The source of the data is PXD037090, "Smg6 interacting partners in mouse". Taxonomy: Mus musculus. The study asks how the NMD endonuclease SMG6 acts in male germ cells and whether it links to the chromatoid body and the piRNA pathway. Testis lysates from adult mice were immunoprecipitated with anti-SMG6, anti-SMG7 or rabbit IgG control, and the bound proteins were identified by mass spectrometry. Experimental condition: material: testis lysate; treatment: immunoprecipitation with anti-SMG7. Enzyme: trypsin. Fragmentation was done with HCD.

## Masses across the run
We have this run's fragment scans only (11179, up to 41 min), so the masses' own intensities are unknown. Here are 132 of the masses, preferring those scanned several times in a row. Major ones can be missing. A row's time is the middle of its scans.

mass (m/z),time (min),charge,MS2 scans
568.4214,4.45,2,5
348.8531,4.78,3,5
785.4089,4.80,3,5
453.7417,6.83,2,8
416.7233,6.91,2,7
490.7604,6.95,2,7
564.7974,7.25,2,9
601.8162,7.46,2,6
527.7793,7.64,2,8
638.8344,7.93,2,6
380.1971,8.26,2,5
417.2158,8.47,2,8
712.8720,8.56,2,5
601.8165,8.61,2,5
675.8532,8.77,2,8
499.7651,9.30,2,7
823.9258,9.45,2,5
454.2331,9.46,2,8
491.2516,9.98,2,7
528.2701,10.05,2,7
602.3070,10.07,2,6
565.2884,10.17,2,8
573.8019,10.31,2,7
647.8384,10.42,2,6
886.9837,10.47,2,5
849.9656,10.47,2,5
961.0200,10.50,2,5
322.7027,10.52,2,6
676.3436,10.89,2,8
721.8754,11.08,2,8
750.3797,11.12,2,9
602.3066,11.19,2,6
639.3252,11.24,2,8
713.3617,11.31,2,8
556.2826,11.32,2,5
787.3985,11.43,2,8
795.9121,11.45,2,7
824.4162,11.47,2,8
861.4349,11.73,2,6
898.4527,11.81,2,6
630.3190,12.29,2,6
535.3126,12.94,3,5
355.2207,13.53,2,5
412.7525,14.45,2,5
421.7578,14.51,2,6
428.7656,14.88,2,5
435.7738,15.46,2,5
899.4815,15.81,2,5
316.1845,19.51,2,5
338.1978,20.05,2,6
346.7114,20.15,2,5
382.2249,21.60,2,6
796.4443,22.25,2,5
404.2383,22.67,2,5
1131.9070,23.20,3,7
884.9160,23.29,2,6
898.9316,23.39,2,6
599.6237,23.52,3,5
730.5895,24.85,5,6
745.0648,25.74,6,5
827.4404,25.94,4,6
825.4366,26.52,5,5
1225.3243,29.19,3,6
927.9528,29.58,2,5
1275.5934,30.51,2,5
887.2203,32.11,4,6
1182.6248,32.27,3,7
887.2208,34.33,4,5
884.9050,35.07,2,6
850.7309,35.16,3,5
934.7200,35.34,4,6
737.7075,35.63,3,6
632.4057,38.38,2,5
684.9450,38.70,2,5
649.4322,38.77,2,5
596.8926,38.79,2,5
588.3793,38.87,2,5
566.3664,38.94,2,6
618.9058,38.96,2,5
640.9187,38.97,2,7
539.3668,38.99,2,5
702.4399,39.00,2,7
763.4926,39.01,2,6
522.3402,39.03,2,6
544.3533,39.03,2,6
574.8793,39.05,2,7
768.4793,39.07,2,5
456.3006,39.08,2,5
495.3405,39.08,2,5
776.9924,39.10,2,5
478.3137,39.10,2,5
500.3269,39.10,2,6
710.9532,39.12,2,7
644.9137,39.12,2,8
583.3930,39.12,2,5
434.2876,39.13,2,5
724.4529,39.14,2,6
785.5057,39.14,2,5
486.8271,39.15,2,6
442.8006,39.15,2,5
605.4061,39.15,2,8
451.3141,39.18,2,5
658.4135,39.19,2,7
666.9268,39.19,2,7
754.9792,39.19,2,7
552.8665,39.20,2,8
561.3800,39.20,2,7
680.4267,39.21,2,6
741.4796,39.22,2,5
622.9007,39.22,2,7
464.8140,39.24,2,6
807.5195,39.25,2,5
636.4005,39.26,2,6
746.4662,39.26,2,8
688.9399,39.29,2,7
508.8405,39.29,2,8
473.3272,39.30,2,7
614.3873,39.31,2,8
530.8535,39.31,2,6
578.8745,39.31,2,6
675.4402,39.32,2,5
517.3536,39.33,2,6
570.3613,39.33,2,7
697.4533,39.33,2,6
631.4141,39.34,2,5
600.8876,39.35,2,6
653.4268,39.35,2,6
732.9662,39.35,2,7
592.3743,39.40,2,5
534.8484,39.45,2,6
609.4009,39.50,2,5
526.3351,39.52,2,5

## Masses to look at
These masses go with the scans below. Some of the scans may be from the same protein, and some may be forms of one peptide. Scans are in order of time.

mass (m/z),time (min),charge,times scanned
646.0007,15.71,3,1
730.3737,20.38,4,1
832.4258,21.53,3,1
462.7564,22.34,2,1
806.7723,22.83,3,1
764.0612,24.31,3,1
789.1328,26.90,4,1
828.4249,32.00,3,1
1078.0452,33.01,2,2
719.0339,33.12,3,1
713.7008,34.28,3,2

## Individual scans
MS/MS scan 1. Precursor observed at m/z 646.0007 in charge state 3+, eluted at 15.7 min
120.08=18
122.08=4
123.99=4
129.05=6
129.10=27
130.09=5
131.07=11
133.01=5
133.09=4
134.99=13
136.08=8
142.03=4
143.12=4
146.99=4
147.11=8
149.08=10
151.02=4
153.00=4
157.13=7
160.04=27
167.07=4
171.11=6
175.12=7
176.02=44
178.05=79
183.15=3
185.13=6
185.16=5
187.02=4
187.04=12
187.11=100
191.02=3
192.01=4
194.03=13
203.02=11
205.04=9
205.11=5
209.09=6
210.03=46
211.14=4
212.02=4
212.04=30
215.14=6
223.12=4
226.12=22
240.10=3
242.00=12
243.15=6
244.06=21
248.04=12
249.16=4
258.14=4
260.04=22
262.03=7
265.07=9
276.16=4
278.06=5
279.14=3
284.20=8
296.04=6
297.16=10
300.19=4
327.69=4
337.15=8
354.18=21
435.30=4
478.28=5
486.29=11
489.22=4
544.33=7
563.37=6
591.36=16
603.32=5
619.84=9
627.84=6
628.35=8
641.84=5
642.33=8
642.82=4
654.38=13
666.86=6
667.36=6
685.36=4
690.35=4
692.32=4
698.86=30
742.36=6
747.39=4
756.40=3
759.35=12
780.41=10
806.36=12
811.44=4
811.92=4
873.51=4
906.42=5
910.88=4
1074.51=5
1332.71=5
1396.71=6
Best match: IGLLGHPPHM[Oxidation]NVNPQQPA [very likely, 90%]
From: Inositol 1,4,5-trisphosphate-gated calcium channel ITPR1 (Itpr1, P11881)
Fragment ions: 143.12 a2, 171.11 b2, 187.11 y2, 284.20 b3, 297.16 y3-18, 563.37 a6, 591.36 b6, 641.84 b12(2+), 690.35 b13-17(2+), 698.86 b13(2+), 747.39 b14(2+), 1332.71 b13-64, 1396.71 b13

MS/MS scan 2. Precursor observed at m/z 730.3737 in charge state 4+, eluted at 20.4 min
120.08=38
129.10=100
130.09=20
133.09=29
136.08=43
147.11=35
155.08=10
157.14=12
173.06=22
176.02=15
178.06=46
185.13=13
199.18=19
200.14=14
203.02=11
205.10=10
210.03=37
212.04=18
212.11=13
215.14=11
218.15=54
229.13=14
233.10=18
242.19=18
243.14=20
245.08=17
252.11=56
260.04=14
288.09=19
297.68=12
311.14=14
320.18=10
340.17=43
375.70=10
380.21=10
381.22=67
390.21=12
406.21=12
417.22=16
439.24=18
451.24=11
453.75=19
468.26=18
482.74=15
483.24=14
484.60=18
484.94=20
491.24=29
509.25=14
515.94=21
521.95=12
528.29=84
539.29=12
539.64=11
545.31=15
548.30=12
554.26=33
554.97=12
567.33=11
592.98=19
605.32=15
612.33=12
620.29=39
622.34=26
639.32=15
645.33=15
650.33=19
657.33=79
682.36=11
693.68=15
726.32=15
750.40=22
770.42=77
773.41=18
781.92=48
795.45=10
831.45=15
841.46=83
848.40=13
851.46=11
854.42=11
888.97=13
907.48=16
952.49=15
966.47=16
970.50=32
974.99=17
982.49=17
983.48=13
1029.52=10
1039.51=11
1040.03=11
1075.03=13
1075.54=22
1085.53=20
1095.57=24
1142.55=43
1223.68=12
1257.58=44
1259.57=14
Best match: HNKELQTMLKPGGQVDGDEALEFYAK [very likely, 90%]
From: Inositol 1,4,5-trisphosphate-gated calcium channel ITPR1 (Itpr1, P11881)
Fragment ions: 120.08 F immonium, 129.10 y1-18, 130.09 y1-17, 136.08 Y immonium, 147.11 y1, 155.08 int PG, 157.14 int AL-28, 173.06 int DG, 185.13 int AL, 200.14 y2-18, 205.10 int TM-28, 212.11 int PGG, 215.14 int EL-28, 218.15 y2, 233.10 int TM, 242.19 int LK, 243.14 int EL, 245.08 int DE, 252.11 b2, 288.09 int DGD, 311.14 int FY, 340.17 int PGGQ, 375.70 b6(2+), 380.21 b3, 381.22 y3, 390.21 int LEF, 417.22 b7-18(2+), 439.24 int PGGQV, 482.74 b8-18(2+), 483.24 b8-17(2+), 491.24 b4-18, 509.25 b4, 528.29 y4, 539.29 b9-18(2+), 548.30 b9(2+), 554.26 int PGGQVD, 592.98 b16(3+), 605.32 b5-17, 612.33 b10(2+), 620.29 y11-18(2+), 622.34 b5, 639.32 y5-18, 650.33 b18(3+), 657.33 y5, 750.40 b6, 770.42 y6, 773.41 b14-17(2+), 781.92 b14(2+), 831.45 b15(2+), 841.46 y7, 848.40 y16(2+), 851.46 b7, 888.97 b16(2+), 952.49 y8-18, 966.47 b18-17(2+), 970.50 y8, 974.99 b18(2+), 982.49 b8, 1039.51 b19(2+), 1075.03 b20(2+), 1075.54 b20(2+) iso1, 1085.53 y9, 1095.57 b9, 1142.55 y10, 1223.68 b10, 1257.58 y11

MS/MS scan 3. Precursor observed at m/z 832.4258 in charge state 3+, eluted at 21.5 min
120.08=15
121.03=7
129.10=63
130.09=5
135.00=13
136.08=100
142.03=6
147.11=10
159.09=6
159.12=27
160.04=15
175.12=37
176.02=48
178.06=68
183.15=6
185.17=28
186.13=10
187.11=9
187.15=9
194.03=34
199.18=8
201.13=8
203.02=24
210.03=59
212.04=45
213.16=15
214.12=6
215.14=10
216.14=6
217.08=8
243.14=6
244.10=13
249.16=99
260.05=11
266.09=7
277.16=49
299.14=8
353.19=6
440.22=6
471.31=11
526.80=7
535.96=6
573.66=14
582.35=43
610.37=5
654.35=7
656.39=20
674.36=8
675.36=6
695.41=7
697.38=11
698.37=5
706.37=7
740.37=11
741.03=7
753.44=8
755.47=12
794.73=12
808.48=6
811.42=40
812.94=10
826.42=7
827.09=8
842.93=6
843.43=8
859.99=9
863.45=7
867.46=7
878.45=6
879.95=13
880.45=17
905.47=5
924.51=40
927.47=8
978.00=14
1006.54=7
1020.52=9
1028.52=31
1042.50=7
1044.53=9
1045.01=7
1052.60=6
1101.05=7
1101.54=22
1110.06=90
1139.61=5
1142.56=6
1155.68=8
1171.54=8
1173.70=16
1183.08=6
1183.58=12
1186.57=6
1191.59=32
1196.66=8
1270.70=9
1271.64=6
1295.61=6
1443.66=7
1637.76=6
Best match: IYYTTERDEQGSKINDFFLR [very likely, 90%]
From: Inositol 1,4,5-trisphosphate-gated calcium channel ITPR1 (Itpr1, P11881)
Fragment ions: 120.08 F immonium, 136.08 Y immonium, 175.12 y1, 216.14 int SK, 249.16 a2, 277.16 b2, 440.22 b3, 526.80 y8(2+), 582.35 y4, 654.35 y11-17(2+), 697.38 y5, 740.37 y18(3+), 794.73 y19(3+), 811.42 y6, 826.42 prec-18(3+), 924.51 y7, 927.47 b7, 978.00 y16(2+), 1028.52 y17(2+), 1042.50 b8, 1052.60 y8, 1101.05 y18-18(2+), 1101.54 y18-17(2+), 1110.06 y18(2+), 1171.54 b9, 1183.08 y19-17(2+), 1183.58 y19-17(2+) iso1, 1191.59 y19(2+), 1196.66 y10, 1443.66 b12

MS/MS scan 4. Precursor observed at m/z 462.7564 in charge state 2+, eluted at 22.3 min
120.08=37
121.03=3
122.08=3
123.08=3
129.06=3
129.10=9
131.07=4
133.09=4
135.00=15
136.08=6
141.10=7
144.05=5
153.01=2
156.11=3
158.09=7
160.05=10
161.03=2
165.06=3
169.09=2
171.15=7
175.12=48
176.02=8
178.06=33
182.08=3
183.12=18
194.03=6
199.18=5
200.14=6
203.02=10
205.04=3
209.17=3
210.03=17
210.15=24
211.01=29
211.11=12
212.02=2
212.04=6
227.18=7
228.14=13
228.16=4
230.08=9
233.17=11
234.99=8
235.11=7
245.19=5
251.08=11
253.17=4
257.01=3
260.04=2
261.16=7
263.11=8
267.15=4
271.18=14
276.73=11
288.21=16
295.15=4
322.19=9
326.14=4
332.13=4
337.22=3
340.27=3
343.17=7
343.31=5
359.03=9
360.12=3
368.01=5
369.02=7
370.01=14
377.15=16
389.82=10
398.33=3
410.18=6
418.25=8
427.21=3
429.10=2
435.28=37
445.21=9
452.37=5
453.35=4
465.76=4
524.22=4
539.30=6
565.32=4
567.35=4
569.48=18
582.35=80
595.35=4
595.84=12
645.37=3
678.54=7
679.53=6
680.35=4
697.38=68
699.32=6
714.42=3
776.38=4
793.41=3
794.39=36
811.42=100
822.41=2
Compared with scan 3, this peptide measures about 1570.76 Da lighter. The peaks in common include scan 3's y1, y4, y5 and y6.
Best match: INDFFLR [very likely, 90%]
From: Inositol 1,4,5-trisphosphate-gated calcium channel ITPR1 (Itpr1, P11881)
Fragment ions: 120.08 F immonium, 158.09 y1-17, 175.12 y1, 200.14 a2, 211.11 b2-17, 228.14 b2, 230.08 int ND, 233.17 int FL-28, 235.11 int DF-28, 261.16 int FL, 263.11 int DF, 267.15 int FF-28, 271.18 y2-17, 288.21 y2, 295.15 int FF, 326.14 b3-17, 343.17 b3, 377.15 int NDF, 410.18 int DFF, 418.25 y3-17, 435.28 y3, 524.22 int NDFF, 565.32 y4-17, 582.35 y4, 680.35 y5-17, 697.38 y5, 793.41 y6-18, 794.39 y6-17, 811.42 y6

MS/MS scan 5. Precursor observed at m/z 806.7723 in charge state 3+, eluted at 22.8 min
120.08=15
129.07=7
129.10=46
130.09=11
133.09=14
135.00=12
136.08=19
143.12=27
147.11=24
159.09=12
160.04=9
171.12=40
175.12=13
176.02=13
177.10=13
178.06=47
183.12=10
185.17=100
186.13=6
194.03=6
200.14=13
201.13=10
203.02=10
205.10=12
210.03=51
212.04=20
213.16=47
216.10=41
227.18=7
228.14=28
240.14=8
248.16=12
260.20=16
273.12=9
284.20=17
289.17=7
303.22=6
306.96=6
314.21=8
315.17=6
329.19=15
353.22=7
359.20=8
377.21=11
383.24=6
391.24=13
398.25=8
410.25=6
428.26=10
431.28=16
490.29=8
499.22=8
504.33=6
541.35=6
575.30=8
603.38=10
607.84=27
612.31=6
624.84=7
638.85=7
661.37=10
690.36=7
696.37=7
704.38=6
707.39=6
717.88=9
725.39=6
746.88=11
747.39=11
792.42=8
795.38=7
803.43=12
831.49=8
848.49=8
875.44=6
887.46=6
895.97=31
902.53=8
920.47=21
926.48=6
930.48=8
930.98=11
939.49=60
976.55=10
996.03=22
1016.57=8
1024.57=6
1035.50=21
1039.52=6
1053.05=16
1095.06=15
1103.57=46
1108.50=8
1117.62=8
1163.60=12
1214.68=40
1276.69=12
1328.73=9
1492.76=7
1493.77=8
Best match: LVTNLSGQLSELKDQMTEQRK [very likely, 90%]
From: Inositol 1,4,5-trisphosphate-gated calcium channel ITPR1 (Itpr1, P11881)
Fragment ions: 129.10 y1-18, 130.09 y1-17, 147.11 y1, 185.17 a2, 213.16 b2, 273.12 int SGQ, 303.22 y2, 314.21 b3, 315.17 int VTN, 329.19 int TNL, 410.25 b4-18, 428.26 b4, 431.28 y3, 541.35 b5, 638.85 y10(2+), 661.37 y5, 746.88 y12(2+), 747.39 y12(2+) iso1, 792.42 y6, 803.43 y13(2+), 887.46 y15-17(2+), 895.97 y15(2+), 920.47 y7, 930.48 y16-18(2+), 930.98 y16-17(2+), 939.49 y16(2+), 996.03 y17(2+), 1035.50 y8, 1053.05 y18(2+), 1095.06 y19-17(2+), 1103.57 y19(2+), 1163.60 y9, 1276.69 y10, 1492.76 y12, 1493.77 y12 iso1
Apparently also in the isolation window: AVLNPTNADILIETK (2+, m/z 806.46): 171.12 b2, 248.16 y2, 284.20 b3, 377.21 y3, 398.25 b4, 490.29 y4, 603.38 y5, 831.49 y7, 902.53 y8, 1016.57 y9, 1117.62 y10, 1214.68 y11, 1328.73 y12

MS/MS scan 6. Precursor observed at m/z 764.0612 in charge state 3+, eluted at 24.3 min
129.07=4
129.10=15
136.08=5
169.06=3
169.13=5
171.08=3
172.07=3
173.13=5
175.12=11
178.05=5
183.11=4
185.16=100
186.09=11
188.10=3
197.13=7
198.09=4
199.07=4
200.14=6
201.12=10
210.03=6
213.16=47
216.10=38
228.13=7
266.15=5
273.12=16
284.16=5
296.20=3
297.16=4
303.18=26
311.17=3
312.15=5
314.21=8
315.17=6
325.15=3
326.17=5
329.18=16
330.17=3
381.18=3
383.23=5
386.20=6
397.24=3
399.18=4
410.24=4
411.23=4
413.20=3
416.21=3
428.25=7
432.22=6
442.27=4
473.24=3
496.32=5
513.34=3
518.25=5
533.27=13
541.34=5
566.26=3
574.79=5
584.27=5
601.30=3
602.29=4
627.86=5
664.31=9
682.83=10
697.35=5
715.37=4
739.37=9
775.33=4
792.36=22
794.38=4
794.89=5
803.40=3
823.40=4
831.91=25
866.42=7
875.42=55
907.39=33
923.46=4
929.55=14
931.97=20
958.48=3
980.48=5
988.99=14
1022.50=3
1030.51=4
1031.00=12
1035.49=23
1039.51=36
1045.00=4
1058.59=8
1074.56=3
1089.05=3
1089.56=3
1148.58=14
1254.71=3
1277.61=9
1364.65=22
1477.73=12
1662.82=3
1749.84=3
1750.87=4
Compared with scan 5, the neutral mass is about 128.13 Da lighter. The peaks in common include scan 5's b2, b3, b4 and b5. Moved by the same mass, divided by the ion's charge: scan 5's y9 to 1035.49 (y8 here), y10 to 1148.58 (y9 here), y10(2+) to 574.79 (y9(2+) here), y12 to 1364.65 (y11 here), y12(2+) to 682.83 (y11(2+) here).
Best match: LVTNLSGQLSELKDQMTEQR [near certain, 99%]
From: Inositol 1,4,5-trisphosphate-gated calcium channel ITPR1 (Itpr1, P11881)
Fragment ions: 173.13 int VT-28, 175.12 y1, 183.11 int VT-18, 185.16 a2, 186.09 int GQ, 188.10 int TN-28, 198.09 int TN-18, 200.14 int NL-28, 201.12 int VT, 213.16 b2, 216.10 int TN, 228.13 int NL, 273.12 int SGQ, 296.20 b3-18, 297.16 int VTN-18, 303.18 y2, 311.17 int TNL-18, 312.15 int LSE-18, 314.21 b3, 315.17 int VTN, 329.18 int TNL, 330.17 int LSE, 386.20 int LSGQ, 410.24 b4-18, 411.23 b4-17, 416.21 int TNLS, 428.25 b4, 432.22 y3, 513.34 a5, 518.25 y8(2+), 533.27 y4, 541.34 b5, 574.79 y9(2+), 664.31 y5, 682.83 y11(2+), 739.37 y12(2+), 792.36 y6, 794.89 y13-17(2+), 803.40 y13(2+), 831.91 y14(2+), 866.42 y15-18(2+), 875.42 y15(2+), 907.39 y7, 923.46 y16-17(2+), 931.97 y16(2+), 980.48 y17-17(2+), 988.99 y17(2+), 1030.51 y18-18(2+), 1031.00 y18-17(2+), 1035.49 y8, 1039.51 y18(2+), 1089.05 y19(2+), 1148.58 y9, 1277.61 y10, 1364.65 y11, 1477.73 y12, 1662.82 y14, 1749.84 y15

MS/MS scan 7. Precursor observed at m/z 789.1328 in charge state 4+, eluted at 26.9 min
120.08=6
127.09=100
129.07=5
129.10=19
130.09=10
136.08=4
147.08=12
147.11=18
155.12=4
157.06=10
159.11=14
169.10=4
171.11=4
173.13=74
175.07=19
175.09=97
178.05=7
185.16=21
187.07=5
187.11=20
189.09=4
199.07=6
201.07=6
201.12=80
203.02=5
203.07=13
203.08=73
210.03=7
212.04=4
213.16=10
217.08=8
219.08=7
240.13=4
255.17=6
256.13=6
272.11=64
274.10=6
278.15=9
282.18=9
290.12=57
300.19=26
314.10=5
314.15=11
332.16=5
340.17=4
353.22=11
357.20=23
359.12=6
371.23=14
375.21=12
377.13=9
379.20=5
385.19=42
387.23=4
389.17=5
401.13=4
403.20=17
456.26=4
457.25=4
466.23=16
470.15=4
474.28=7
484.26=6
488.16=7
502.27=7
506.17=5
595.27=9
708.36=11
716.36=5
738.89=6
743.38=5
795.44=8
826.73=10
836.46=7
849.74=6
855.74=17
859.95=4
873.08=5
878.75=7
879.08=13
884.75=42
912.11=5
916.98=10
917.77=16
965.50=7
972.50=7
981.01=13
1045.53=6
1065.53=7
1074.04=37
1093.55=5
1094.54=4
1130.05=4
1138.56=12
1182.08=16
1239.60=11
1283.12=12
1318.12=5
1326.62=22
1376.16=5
Best match: AMSLVSSDSEGEQNELRNLQEKLESTMK [near certain, 99%]
From: Inositol 1,4,5-trisphosphate-gated calcium channel ITPR1 (Itpr1, P11881)
Fragment ions: 129.10 y1-18, 130.09 y1-17, 147.08 int SS-28, 147.11 y1, 157.06 int SS-18, 159.11 int VS-28, 169.10 int VS-18, 173.13 int SL-28, 175.07 int SS, 175.09 a2, 185.16 int LV-28, 187.07 int EG, 187.11 int VS, 189.09 int ST, 199.07 int SE-18, 201.07 int MS-18, 201.12 int SL, 203.07 int SD, 203.08 b2, 213.16 int LV, 217.08 int SE, 219.08 int MS, 272.11 b3-18, 274.10 int SEG, 278.15 y2, 282.18 int SLV-18, 290.12 b3, 300.19 int SLV, 314.15 int MSL-18, 332.16 int MSL, 353.22 int EKL-18, 371.23 int EKL, 375.21 a4, 377.13 int SSDS, 379.20 y3, 385.19 b4-18, 403.20 b4, 466.23 y4, 474.28 a5, 484.26 b5-18, 502.27 b5, 595.27 y5, 708.36 y6, 716.36 y18(3+), 738.89 y12(2+), 795.44 y13(2+), 826.73 y21(3+), 836.46 y7, 855.74 y22(3+), 859.95 y14(2+), 884.75 y23(3+), 916.98 y15(2+), 917.77 y24(3+), 965.50 y8, 972.50 y16-17(2+), 981.01 y16(2+), 1045.53 y17(2+), 1065.53 y18-17(2+), 1074.04 y18(2+), 1093.55 y9, 1130.05 y19-17(2+), 1138.56 y19(2+), 1182.08 y20(2+), 1239.60 y21(2+), 1283.12 y22(2+), 1318.12 y23-17(2+), 1326.62 y23(2+), 1376.16 y24(2+)

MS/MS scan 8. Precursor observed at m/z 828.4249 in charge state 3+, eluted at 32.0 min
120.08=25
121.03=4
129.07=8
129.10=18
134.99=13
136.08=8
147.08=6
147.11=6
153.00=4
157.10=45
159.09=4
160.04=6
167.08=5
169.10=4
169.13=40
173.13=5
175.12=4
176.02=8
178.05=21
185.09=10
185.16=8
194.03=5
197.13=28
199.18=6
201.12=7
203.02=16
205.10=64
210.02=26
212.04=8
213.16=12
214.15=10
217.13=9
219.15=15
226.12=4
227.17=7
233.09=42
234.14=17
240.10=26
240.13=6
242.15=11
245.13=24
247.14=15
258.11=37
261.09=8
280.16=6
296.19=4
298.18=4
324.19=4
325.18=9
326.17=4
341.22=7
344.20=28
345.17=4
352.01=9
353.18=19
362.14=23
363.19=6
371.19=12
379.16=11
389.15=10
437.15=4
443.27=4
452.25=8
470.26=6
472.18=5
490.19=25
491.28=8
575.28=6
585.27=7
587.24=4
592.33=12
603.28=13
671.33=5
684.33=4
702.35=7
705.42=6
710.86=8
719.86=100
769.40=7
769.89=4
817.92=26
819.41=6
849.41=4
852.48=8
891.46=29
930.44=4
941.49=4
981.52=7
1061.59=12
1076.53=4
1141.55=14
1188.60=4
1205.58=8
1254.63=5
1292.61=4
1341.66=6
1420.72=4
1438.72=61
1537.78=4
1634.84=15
Best match: TMEQIVFPVPSIC[Carbamidomethyl]EFLTKESK [near certain, 99%]
From: Inositol 1,4,5-trisphosphate-gated calcium channel ITPR1 (Itpr1, P11881)
Fragment ions: 120.08 F immonium, 129.10 y1-18, 147.11 y1, 157.10 int PS-28, 167.08 int PS-18, 169.13 int PV-28, 173.13 int SI-28, 185.09 int PS, 185.16 int IV-28, 197.13 int PV, 201.12 int SI, 205.10 a2, 213.16 int IV, 214.15 int QI-28, 217.13 int FP-28, 219.15 int VF-28, 233.09 b2, 234.14 y2, 240.10 int EQ-18, 242.15 int QI, 245.13 int FP, 247.14 int VF, 258.11 int EQ, 261.09 int ME, 280.16 int PSI-18, 298.18 int PSI, 341.22 int QIV, 344.20 int VFP, 345.17 y3-18, 353.18 int EQI-18, 362.14 b3, 363.19 y3, 371.19 int EQI, 389.15 int MEQ, 437.15 int C[Carbamidomethyl]EF, 443.27 int VFPV, 470.26 int EQIV, 472.18 b4-18, 490.19 b4, 491.28 y4, 575.28 a5, 585.27 b5-18, 587.24 int PSIC[Carbamidomethyl]E, 592.33 y5, 603.28 b5, 671.33 y11(2+), 684.33 b6-18, 702.35 b6, 710.86 y12-18(2+), 719.86 y12(2+), 769.40 y13(2+), 817.92 y14(2+), 849.41 b7, 852.48 y7, 891.46 y15(2+), 981.52 y8, 1141.55 y9, 1254.63 y10, 1341.66 y11, 1420.72 y12-18, 1438.72 y12, 1537.78 y13, 1634.84 y14

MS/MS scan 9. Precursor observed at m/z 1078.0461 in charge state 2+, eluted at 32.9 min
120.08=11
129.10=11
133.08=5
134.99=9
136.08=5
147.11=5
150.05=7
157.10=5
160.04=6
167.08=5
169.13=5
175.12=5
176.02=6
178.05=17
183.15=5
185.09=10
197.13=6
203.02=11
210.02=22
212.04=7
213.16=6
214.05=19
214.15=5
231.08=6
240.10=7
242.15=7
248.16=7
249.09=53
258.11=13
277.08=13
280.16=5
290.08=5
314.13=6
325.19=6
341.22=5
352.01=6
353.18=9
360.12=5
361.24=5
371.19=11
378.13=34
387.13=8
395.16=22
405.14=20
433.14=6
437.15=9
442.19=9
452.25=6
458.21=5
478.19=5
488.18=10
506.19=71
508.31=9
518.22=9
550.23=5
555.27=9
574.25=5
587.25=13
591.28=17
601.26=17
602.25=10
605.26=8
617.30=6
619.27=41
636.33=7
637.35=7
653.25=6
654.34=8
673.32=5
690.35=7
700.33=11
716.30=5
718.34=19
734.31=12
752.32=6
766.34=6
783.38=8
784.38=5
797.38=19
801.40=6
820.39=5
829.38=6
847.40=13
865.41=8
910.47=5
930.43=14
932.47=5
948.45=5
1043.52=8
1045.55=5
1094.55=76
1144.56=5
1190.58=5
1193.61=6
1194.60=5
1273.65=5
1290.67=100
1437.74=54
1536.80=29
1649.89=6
Best match: TM[Oxidation]EQIVFPVPSIC[Carbamidomethyl]EFLTK [near certain, 99%]
From: Inositol 1,4,5-trisphosphate-gated calcium channel ITPR1 (Itpr1, P11881)
Fragment ions: 120.08 F immonium, 129.10 y1-18, 147.11 y1, 169.13 int PV-28, 185.09 b2-64, 197.13 int PV, 213.16 int IV, 214.15 int QI-28, 231.08 b2-18, 240.10 int EQ-18, 242.15 int QI, 248.16 y2, 249.09 b2, 258.11 int EQ, 277.08 int M[Oxidation]E, 290.08 int C[Carbamidomethyl]E, 314.13 b3-64, 341.22 int QIV, 353.18 int EQI-18, 360.12 b3-18, 361.24 y3, 371.19 int EQI, 378.13 b3, 387.13 int M[Oxidation]EQ-18, 405.14 int M[Oxidation]EQ, 437.15 int C[Carbamidomethyl]EF, 442.19 b4-64, 478.19 a4, 488.18 b4-18, 506.19 b4, 508.31 y4, 518.22 int M[Oxidation]EQI, 550.23 int IC[Carbamidomethyl]EF, 555.27 b5-64, 587.25 int PSIC[Carbamidomethyl]E, 591.28 a5, 601.26 b5-18, 602.25 b5-17, 619.27 b5, 637.35 y5, 654.34 b6-64, 690.35 a6, 700.33 b6-18, 718.34 b6, 734.31 int PSIC[Carbamidomethyl]EF, 797.38 y6, 847.40 b7-18, 865.41 b7, 910.47 y7, 1043.52 b9-18, 1094.55 y9, 1193.61 y10, 1273.65 y11-17, 1290.67 y11, 1437.74 y12, 1536.80 y13, 1649.89 y14

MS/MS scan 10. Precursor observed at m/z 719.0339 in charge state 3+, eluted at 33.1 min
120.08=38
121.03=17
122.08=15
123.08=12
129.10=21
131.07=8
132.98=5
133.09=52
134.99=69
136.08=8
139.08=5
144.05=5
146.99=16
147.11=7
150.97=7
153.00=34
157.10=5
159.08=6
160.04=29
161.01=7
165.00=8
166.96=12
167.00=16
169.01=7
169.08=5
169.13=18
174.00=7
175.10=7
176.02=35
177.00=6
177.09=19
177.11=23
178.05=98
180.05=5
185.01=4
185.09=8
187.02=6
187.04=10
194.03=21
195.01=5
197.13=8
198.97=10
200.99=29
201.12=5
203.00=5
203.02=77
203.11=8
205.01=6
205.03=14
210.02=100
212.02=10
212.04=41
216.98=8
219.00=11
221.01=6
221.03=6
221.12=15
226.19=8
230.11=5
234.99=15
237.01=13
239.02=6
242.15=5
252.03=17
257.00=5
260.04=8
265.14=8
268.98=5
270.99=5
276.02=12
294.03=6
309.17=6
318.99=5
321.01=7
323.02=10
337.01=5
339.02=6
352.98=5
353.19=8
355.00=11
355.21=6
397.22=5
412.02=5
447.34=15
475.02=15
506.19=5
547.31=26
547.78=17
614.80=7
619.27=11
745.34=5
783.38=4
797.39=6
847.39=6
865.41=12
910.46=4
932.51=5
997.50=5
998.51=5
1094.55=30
Same neutral mass as scan 9, in a different charge state and at about the same time. Shared peaks include scan 9's b4, b5, b7, y1, y6, y7 and y9.
Best match: TM[Oxidation]EQIVFPVPSIC[Carbamidomethyl]EFLTK [very likely, 90%]
From: Inositol 1,4,5-trisphosphate-gated calcium channel ITPR1 (Itpr1, P11881)
Fragment ions: 120.08 F immonium, 129.10 y1-18, 147.11 y1, 185.09 b2-64, 506.19 b4, 547.78 y9(2+), 619.27 b5, 797.39 y6, 847.39 b7-18, 865.41 b7, 910.46 y7, 997.50 y8, 1094.55 y9

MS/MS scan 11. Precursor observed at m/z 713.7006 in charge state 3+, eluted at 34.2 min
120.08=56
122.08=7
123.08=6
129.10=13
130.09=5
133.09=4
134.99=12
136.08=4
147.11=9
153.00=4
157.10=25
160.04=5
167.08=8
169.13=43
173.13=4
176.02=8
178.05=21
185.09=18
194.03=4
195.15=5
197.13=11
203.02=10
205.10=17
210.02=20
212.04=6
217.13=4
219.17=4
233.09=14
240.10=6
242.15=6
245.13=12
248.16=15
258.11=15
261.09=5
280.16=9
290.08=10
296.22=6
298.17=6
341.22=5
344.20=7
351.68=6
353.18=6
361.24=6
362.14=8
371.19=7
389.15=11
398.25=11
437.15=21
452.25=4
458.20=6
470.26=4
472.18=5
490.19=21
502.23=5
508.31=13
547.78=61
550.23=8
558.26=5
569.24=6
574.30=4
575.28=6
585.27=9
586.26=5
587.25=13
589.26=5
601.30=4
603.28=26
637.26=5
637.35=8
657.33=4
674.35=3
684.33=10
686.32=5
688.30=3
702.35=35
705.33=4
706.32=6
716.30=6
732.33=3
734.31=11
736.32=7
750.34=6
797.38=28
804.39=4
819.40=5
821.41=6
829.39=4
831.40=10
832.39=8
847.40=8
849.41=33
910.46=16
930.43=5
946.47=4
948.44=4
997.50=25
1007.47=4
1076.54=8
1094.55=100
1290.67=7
Against scan 9, the neutral mass is about 16.00 Da lighter. The peaks in common include that scan's y2, y3, y4, y5, y6, y7, y9 and y11. Moved by the same mass: that scan's b2 to 233.09, b3 to 362.14, b4 to 490.19, b5 to 603.28, b6 to 702.35.
Best match: TMEQIVFPVPSIC[Carbamidomethyl]EFLTK [near certain, 99%]
From: Inositol 1,4,5-trisphosphate-gated calcium channel ITPR1 (Itpr1, P11881)
Fragment ions: 120.08 F immonium, 129.10 y1-18, 130.09 y1-17, 147.11 y1, 157.10 int PS-28, 167.08 int PS-18, 169.13 int PV-28, 185.09 int PS, 197.13 int PV, 205.10 a2, 217.13 int FP-28, 233.09 b2, 240.10 int EQ-18, 242.15 int QI, 245.13 int FP, 248.16 y2, 258.11 int EQ, 261.09 int ME, 280.16 int PSI-18, 290.08 int C[Carbamidomethyl]E, 298.17 int PSI, 341.22 int QIV, 344.20 int VFP, 353.18 int EQI-18, 361.24 y3, 362.14 b3, 371.19 int EQI, 389.15 int MEQ, 437.15 int C[Carbamidomethyl]EF, 458.20 int PSIC[Carbamidomethyl], 470.26 int EQIV, 472.18 b4-18, 490.19 b4, 502.23 int MEQI, 508.31 y4, 547.78 y9(2+), 550.23 int IC[Carbamidomethyl]EF, 585.27 b5-18, 587.25 int PSIC[Carbamidomethyl]E, 603.28 b5, 637.35 y5, 674.35 a6, 684.33 b6-18, 702.35 b6, 734.31 int PSIC[Carbamidomethyl]EF, 797.38 y6, 821.41 a7, 831.40 b7-18, 849.41 b7, 910.46 y7, 946.47 b8, 997.50 y8, 1076.54 y9-18, 1094.55 y9, 1290.67 y11

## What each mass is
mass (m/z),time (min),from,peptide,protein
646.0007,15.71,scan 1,IGLLGHPPHM[Oxidation]NVNPQQPA,Itpr1
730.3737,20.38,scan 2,HNKELQTMLKPGGQVDGDEALEFYAK,Itpr1
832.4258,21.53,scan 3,IYYTTERDEQGSKINDFFLR,Itpr1
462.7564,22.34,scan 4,INDFFLR,Itpr1
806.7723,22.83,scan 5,LVTNLSGQLSELKDQMTEQRK,Itpr1
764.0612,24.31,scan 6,LVTNLSGQLSELKDQMTEQR,Itpr1
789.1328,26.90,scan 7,AMSLVSSDSEGEQNELRNLQEKLESTMK,Itpr1
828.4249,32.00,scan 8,TMEQIVFPVPSIC[Carbamidomethyl]EFLTKESK,Itpr1
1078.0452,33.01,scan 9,TM[Oxidation]EQIVFPVPSIC[Carbamidomethyl]EFLTK,Itpr1
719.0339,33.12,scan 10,TM[Oxidation]EQIVFPVPSIC[Carbamidomethyl]EFLTK,Itpr1
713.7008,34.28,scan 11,TMEQIVFPVPSIC[Carbamidomethyl]EFLTK,Itpr1

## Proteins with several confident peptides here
- Scans 1, 2, 3, 4, 5, 6, 7, 8, 9, 10 and 11: 9 peptides of Inositol 1,4,5-trisphosphate-gated calcium channel ITPR1 (Itpr1, P11881). These scans cover residues 2165-2190, 2203-2223, 2226-2245, 2679-2727 and 2732-2749 of its 2749 residues.